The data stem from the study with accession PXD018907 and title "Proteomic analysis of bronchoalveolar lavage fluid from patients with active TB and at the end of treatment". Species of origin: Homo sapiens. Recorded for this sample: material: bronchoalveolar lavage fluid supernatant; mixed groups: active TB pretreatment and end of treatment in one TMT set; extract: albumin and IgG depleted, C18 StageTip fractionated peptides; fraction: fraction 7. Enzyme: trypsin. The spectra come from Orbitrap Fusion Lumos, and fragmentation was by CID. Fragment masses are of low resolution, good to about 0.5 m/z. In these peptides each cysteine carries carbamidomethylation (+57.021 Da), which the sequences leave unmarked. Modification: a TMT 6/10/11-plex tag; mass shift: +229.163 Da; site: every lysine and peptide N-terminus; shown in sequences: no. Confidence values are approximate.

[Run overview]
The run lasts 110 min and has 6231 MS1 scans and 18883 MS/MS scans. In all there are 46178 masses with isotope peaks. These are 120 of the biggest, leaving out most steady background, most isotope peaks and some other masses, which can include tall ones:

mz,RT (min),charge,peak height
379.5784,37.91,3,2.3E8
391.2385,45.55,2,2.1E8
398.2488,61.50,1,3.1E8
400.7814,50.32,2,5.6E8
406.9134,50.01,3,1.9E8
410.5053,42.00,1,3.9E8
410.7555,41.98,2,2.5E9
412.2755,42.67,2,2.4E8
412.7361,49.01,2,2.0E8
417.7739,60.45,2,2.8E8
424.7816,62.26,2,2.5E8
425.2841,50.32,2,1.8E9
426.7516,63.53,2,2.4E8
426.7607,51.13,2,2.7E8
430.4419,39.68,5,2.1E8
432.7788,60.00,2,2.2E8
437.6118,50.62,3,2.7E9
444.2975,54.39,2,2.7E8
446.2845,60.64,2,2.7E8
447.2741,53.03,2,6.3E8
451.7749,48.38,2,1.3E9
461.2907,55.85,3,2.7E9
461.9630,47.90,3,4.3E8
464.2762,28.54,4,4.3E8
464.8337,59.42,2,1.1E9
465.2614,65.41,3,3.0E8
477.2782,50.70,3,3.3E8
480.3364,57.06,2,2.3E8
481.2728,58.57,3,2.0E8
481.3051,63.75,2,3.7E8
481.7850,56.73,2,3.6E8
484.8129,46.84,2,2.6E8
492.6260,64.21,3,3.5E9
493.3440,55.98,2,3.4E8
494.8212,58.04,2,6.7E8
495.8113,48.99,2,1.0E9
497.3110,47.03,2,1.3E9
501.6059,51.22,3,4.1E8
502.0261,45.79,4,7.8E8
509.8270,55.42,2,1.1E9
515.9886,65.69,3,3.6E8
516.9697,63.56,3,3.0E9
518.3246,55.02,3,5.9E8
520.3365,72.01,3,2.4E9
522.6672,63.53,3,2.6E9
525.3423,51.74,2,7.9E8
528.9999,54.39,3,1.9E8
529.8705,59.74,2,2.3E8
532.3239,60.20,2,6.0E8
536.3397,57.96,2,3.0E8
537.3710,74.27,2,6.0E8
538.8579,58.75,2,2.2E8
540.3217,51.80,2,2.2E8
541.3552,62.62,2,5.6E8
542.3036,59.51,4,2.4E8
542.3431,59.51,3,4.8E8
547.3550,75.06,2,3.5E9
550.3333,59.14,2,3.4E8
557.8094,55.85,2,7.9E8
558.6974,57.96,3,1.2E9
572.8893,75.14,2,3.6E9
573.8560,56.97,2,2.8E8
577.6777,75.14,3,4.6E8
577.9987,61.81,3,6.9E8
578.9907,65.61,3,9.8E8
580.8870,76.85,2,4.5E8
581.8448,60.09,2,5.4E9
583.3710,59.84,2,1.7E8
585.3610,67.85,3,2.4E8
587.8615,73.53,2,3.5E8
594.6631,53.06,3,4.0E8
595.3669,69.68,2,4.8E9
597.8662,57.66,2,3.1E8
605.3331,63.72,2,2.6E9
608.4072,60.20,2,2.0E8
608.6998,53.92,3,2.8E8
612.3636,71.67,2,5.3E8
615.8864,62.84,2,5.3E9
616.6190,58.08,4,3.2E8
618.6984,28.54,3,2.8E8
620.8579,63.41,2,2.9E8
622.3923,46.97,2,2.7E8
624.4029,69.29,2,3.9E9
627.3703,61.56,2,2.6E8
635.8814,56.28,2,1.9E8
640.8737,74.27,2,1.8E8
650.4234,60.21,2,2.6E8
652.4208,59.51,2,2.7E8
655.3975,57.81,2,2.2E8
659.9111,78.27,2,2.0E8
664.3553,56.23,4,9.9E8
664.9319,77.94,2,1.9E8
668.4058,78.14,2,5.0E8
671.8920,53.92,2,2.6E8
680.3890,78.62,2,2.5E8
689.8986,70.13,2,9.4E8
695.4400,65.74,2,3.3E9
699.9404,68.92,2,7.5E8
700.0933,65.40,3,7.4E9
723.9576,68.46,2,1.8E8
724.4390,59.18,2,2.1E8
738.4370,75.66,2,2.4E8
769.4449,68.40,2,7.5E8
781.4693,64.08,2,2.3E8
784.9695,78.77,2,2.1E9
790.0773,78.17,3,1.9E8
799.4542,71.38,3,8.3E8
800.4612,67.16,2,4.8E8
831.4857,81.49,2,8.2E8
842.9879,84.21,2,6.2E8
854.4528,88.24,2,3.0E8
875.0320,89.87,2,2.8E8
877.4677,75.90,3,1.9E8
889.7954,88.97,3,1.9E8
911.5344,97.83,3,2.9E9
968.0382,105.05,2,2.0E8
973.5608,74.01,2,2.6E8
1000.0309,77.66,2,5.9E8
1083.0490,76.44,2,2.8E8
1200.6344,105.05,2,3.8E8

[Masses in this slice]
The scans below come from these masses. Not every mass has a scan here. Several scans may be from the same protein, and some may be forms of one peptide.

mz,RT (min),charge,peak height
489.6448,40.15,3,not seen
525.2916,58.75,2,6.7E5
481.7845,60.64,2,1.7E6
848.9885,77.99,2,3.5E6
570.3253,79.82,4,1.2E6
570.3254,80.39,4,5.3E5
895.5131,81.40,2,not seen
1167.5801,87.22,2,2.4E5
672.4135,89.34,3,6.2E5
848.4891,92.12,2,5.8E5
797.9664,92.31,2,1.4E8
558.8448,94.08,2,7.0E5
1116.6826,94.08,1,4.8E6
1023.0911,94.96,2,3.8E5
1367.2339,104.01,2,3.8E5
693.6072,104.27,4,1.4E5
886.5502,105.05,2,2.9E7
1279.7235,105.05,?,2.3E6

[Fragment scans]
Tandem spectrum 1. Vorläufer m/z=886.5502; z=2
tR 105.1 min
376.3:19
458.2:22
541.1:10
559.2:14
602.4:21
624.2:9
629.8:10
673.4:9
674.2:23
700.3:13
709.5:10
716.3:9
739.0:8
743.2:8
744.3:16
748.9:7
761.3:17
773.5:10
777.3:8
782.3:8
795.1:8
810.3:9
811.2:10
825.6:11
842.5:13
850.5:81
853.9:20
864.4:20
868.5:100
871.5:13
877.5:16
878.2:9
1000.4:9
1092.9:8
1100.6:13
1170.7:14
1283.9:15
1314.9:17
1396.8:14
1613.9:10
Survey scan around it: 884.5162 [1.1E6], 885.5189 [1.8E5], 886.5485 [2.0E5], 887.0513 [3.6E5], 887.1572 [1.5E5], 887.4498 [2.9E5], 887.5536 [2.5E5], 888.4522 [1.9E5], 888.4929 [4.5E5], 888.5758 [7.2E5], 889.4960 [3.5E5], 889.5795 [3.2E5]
Best hit: LDTLAQEVALLK
Probability correct: 99%
Fragment annotation: 376.3: y1 | 602.4: y3 | 673.4: y4 | 1100.6: y8 | 1314.9: y10 | 458.2: b2 | 559.2: b3 | 871.5: b6 | 1000.4: b7 | 1170.7: b9 | 1396.8: b11 | 877.5: parent-H2O++

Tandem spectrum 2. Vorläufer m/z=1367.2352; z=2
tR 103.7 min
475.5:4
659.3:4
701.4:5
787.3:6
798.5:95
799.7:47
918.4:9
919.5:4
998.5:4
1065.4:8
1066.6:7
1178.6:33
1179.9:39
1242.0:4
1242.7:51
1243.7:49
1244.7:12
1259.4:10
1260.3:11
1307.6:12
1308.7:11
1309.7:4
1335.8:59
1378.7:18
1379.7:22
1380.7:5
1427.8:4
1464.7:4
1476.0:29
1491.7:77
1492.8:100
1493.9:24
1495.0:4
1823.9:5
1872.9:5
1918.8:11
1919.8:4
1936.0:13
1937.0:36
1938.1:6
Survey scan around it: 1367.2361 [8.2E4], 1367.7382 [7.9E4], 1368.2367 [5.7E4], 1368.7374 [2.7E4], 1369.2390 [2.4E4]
Best hit: GTEAAGAMFLEAIPM[+15.9949]SIPPEVK
Probability correct: 99%
Fragment annotation: 475.5: y2 | 701.4: y4 | 798.5: y5 | 998.5: y7 | 1242.7: y9 | 659.3: b5 | 787.3: b7 | 918.4: b8 | 1065.4: b9 | 1178.6: b10 | 1307.6: b11 | 1378.7: b12 | 1491.7: b13 | 1936.0: b17 | 799.7: y5 13C | 919.5: b8 13C | 1066.6: b9 13C | 1243.7: y9 13C | 1308.7: b11 13C

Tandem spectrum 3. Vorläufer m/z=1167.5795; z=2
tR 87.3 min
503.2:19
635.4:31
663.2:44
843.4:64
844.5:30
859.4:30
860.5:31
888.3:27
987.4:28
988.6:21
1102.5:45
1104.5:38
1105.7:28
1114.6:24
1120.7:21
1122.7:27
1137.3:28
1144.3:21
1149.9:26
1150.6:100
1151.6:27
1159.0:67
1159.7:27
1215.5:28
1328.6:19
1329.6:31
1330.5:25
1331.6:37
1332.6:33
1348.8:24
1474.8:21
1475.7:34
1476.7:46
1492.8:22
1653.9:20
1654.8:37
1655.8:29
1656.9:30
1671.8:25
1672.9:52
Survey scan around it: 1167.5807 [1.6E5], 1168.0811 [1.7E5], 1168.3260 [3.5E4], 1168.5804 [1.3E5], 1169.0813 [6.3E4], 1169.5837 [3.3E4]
Best hit: unidentified

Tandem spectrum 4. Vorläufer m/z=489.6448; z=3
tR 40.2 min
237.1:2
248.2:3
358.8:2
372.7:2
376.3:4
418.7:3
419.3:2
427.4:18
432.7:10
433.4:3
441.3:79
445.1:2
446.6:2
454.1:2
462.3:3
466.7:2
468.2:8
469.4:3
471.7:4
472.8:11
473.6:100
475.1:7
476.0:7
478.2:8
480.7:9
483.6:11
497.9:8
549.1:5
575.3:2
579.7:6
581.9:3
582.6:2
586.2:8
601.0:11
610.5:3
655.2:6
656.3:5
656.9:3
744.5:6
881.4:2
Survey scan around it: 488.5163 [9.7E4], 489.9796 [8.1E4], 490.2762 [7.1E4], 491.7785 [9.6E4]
Best hit: RSASLHLPK
Probability correct: 99%
Fragment annotation: 376.3: y1 | 586.2: y3 | 462.3: y6++ | 744.5: b5 | 372.7: b5++ | 441.3: b6++ | 432.7: b6-H2O++ or b6-NH3++ | 473.6: y2 or b2 | 497.9: b7++ or y7++ | 483.6: parent-H2O+++

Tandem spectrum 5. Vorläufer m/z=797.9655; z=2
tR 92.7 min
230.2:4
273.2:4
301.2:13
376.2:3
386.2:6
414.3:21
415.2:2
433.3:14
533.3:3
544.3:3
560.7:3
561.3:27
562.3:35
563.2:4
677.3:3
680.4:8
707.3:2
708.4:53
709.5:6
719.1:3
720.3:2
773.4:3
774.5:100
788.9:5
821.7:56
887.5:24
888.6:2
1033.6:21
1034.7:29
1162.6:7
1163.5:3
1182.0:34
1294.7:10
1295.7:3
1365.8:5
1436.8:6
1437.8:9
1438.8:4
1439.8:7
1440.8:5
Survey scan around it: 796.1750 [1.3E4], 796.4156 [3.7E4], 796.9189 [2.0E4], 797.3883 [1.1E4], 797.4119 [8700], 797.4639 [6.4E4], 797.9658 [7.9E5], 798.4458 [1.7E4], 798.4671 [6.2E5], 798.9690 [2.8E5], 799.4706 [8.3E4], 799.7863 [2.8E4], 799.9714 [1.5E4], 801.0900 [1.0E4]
Best hit: AIFFLPDEGK
Probability correct: 99%
Fragment annotation: 376.2: y1 | 433.3: y2 | 562.3: y3 | 677.3: y4 | 774.5: y5 | 887.5: y6 | 1034.7: y7 | 1294.7: y9 | 301.2: b1 | 414.3: b2 | 561.3: b3 | 708.4: b4 | 821.7: b5 | 1033.6: b7 | 1162.6: b8 | 273.2: a1 | 386.2: a2 | 533.3: a3 | 680.4: a4 | 788.9: parent-H2O++ | 563.2: y3 13C | 709.5: b4 13C | 888.6: y6 13C | 1163.5: b8 13C | 1295.7: y9 13C

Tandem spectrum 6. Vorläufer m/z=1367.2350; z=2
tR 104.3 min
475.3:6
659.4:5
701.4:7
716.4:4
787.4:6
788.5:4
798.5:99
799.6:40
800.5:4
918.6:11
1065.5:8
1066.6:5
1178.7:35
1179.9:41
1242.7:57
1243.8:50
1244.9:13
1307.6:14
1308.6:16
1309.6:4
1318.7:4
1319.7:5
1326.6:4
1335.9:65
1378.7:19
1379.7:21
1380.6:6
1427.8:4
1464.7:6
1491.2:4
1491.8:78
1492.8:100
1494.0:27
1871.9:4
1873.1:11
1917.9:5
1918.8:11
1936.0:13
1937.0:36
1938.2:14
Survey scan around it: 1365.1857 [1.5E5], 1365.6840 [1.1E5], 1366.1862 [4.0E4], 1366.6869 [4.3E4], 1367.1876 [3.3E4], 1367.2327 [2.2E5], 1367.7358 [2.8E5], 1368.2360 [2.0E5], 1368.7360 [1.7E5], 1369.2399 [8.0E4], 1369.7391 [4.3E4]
Same precursor as scan 2. Shared peaks include that scan's b11, b12, b13, b17, y2, y4, y5 and y9.
Best hit: GTEAAGAMFLEAIPM[+15.9949]SIPPEVK
Probability correct: 99%
Fragment annotation: 475.3: y2 | 701.4: y4 | 798.5: y5 | 1242.7: y9 | 659.4: b5 | 716.4: b6 | 787.4: b7 | 918.6: b8 | 1065.5: b9 | 1178.7: b10 | 1307.6: b11 | 1378.7: b12 | 1491.8: b13 | 1936.0: b17 | 1917.9: b17-H2O | 799.6: y5 13C | 1066.6: b9 13C | 1243.8: y9 13C

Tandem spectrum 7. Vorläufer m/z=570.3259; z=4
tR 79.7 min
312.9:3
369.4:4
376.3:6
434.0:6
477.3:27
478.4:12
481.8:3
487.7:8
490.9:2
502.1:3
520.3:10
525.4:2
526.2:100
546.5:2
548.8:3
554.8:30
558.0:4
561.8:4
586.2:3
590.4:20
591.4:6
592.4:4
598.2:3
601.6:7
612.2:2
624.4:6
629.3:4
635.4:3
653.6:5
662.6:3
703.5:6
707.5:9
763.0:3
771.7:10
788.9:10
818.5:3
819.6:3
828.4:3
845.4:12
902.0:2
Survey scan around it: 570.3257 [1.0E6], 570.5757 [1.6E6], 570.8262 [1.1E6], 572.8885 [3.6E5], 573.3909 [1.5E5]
Best hit: LQH[+15.9949]LENELTHDIITK
Probability correct: 65%
Fragment annotation: 376.3: y1 | 477.3: y2 | 590.4: y3 | 703.5: y4 | 818.5: y5 | 771.7: y11++ | 624.4: b3 | 487.7: b10+++ | 788.9: b11++ | 526.2: b11+++ | 845.4: b12++ | 478.4: y2 13C | 591.4: y3 13C

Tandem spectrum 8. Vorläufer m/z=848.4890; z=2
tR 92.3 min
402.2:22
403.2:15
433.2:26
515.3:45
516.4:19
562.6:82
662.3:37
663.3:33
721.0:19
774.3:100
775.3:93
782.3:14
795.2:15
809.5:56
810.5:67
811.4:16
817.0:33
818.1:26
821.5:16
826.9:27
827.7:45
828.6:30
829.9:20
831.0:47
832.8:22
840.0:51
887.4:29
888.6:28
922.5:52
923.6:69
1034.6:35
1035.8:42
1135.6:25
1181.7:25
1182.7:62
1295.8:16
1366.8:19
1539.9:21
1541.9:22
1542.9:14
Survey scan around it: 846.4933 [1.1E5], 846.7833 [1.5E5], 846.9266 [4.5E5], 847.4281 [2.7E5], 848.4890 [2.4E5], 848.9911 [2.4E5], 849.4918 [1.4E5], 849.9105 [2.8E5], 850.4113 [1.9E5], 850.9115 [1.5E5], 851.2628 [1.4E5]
Against scan 5, this peptide measures about 101.05 Da heavier. Shared peaks include that scan's y2, y5, y6 and y7. Moved by the same mass: scan 5's b1 to 402.2 (b2 here), b2 to 515.3 (b3 here), b3 to 662.3 (b4 here), b4 to 809.5 (b5 here), b5 to 922.5 (b6 here).
Best hit: TAIFFLPDEGK
Probability correct: 99%
Fragment annotation: 433.2: y2 | 774.3: y5 | 887.4: y6 | 1034.6: y7 | 1181.7: y8 | 402.2: b2 | 515.3: b3 | 662.3: b4 | 809.5: b5 | 922.5: b6 | 516.4: b3 13C

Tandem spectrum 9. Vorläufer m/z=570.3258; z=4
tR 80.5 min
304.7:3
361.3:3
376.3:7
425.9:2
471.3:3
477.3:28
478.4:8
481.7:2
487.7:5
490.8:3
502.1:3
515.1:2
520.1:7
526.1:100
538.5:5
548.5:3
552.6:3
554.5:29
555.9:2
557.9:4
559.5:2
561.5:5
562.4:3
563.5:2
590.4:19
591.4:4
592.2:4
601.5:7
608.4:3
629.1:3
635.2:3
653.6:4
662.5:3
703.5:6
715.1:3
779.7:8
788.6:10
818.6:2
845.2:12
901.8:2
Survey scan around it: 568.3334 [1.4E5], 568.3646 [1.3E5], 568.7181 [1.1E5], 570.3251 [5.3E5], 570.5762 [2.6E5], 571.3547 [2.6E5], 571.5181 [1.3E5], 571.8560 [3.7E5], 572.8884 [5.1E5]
Best hit: unassigned

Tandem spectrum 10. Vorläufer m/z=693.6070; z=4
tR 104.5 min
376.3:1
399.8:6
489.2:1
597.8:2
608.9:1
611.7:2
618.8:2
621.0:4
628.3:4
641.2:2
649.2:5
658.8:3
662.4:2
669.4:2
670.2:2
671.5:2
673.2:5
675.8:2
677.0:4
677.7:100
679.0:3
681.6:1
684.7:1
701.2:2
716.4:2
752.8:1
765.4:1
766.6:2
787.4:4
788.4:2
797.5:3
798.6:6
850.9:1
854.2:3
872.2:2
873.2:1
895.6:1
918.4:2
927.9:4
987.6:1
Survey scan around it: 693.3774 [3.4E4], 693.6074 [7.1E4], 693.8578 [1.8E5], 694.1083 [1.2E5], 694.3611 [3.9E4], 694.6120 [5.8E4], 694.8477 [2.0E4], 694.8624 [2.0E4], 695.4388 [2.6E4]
Best hit: GTEAAGAMFLEAIPM[+15.9949]SIPPEVK plus a calcium ion in place of two protons (+37.947 Da), site not determined
Probability correct: 35%
Fragment annotation: 399.8: y5++ | 797.5: y12++ | 854.2: y13++ | 787.4: b7 | 918.4: b8 | 673.2: b11++

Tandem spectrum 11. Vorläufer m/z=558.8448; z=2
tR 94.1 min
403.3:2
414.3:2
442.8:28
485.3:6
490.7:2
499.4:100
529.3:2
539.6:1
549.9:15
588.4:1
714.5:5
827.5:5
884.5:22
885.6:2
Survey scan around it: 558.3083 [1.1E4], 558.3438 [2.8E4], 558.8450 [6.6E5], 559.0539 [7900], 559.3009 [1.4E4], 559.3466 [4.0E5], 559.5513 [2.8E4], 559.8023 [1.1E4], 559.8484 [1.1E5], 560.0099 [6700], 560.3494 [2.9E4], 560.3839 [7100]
Best hit: SVLGQLGIT
Probability correct: 99%
Fragment annotation: 403.3: y4 | 588.4: y6 | 529.3: b3 | 714.5: b5 | 827.5: b6 | 884.5: b7 | 549.9: parent-H2O++ | 885.6: b7 13C

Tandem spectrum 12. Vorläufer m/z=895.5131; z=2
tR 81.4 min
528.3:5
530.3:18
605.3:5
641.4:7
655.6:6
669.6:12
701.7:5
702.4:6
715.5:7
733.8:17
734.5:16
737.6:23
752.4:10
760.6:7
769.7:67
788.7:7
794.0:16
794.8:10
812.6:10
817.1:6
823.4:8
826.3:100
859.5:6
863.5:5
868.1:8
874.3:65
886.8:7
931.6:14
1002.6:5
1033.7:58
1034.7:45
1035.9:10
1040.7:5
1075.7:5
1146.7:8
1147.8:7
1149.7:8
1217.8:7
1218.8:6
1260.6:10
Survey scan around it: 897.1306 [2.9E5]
Best hit: LANLFASEGQPGK
Probability correct: 99%
Fragment annotation: 530.3: y3 | 715.5: y5 | 931.6: y7 | 1002.6: y8 | 1149.7: y9 | 528.3: b3 | 788.7: b5 | 859.5: b6 | 1075.7: b8 | 1260.6: b10 | 760.6: a5 | 886.8: parent-H2O++

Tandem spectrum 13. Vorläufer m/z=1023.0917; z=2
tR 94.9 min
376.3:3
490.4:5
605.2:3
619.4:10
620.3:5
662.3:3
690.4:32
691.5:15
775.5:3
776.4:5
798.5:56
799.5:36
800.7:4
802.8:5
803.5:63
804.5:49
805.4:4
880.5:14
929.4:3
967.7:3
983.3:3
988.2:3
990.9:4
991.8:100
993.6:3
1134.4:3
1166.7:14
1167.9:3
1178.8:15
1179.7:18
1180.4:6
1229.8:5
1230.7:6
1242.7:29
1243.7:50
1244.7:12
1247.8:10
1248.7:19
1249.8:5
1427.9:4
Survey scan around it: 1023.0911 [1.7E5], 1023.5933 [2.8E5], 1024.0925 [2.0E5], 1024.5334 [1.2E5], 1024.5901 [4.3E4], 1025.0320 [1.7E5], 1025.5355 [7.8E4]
Against scan 6, the neutral mass is about 688.29 Da lighter. The peaks in common include scan 6's y5 and y9. Moved by the same mass: scan 6's b10 to 490.4 (b2 here), b11 to 619.4 (b3 here), b12 to 690.4 (b4 here), b13 to 803.5 (b5 here), b17 to 1247.8 (b9 here).
Best hit: FLEAIPM[+15.9949]SIPPEVK
Probability correct: 95%
Fragment annotation: 376.3: y1 | 798.5: y5 | 1242.7: y9 | 490.4: b2 | 619.4: b3 | 690.4: b4 | 803.5: b5 | 1247.8: b9 | 1229.8: b9-H2O | 662.3: a4 | 775.5: a5 | 620.3: b3 13C | 691.5: b4 13C | 799.5: y5 13C

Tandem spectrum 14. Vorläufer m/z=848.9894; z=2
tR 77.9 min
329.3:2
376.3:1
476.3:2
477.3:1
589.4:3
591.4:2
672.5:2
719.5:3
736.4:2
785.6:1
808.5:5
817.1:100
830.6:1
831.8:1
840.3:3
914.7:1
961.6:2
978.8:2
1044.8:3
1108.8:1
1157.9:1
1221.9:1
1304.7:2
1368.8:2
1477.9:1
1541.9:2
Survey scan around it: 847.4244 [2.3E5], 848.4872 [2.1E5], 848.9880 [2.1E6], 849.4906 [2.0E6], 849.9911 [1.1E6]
Best hit: VFLM[+15.9949]IEQNTK
Probability correct: 99%
Fragment annotation: 376.3: y1 | 591.4: y3 | 719.5: y4 | 961.6: y6 | 1368.8: y9 | 329.3: b1 | 476.3: b2 | 589.4: b3 | 736.4: b4 | 1304.7: b9-NH3 | 840.3: parent-H2O++

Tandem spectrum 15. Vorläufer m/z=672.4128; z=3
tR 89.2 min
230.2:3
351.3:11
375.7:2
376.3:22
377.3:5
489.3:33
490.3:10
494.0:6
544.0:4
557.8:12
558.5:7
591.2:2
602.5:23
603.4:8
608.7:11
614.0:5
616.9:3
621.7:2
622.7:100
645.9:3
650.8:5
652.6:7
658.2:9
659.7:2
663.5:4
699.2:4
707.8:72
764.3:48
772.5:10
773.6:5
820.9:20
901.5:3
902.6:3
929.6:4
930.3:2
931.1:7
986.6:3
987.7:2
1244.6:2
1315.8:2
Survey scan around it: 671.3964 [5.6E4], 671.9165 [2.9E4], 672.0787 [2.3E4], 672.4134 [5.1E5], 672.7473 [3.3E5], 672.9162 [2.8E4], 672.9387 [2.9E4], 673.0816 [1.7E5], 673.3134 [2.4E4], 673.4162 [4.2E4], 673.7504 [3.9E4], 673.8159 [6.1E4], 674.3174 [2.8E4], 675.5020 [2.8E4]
Best hit: SRLDTLAQEVALLK
Probability correct: 99%
Fragment annotation: 376.3: y1 | 489.3: y2 | 602.5: y3 | 772.5: y5 | 901.5: y6 | 658.2: y10++ | 351.3: b4++ | 986.6: b7 | 494.0: b7++ | 557.8: b8++ | 622.7: b9++ | 707.8: b11++ | 764.3: b12++ | 820.9: b13++ | 377.3: y1 13C | 490.3: y2 13C | 603.4: y3 13C | 773.6: y5 13C | 987.7: b7 13C

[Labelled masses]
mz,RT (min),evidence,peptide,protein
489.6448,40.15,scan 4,RSASLHLPK,SERPINA1
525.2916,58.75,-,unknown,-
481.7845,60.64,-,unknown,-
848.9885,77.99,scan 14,VFLM[+15.9949]IEQNTK,SERPINA1
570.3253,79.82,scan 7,LQH[+15.9949]LENELTHDIITK (uncertain),"SERPINA1, if the peptide is right"
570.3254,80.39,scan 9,unknown,-
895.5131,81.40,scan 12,LANLFASEGQPGK,C11orf54
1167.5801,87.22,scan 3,unknown,-
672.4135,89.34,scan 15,SRLDTLAQEVALLK,CLEC3B
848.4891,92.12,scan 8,TAIFFLPDEGK,SERPINA1
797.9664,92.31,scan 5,AIFFLPDEGK,SERPINA1
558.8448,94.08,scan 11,SVLGQLGIT,SERPINA1
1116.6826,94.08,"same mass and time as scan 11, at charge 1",SVLGQLGIT,SERPINA1
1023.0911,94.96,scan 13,FLEAIPM[+15.9949]SIPPEVK,SERPINA1
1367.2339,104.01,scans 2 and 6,GTEAAGAMFLEAIPM[+15.9949]SIPPEVK,SERPINA1
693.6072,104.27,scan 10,GTEAAGAMFLEAIPM[+15.9949]SIPPEVK + a calcium ion in place of two protons (+37.947 Da) (site open) (only a guess),"SERPINA1, if the peptide is right"
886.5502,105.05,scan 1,LDTLAQEVALLK,CLEC3B
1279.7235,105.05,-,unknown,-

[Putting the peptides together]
- Scans 1 and 15: 2 peptides of Tetranectin (CLEC3B, P05452). These scans cover residues 49-62 of its 202 residues.
- Scans 2, 4, 5, 6, 8, 11, 13 and 14: 7 peptides of Alpha-1-antitrypsin (SERPINA1, P01009). These scans cover residues 273-283, 306-314, 325-333, 368-389 and 395-404 of its 418 residues. Scans 7 and 10 may belong here too.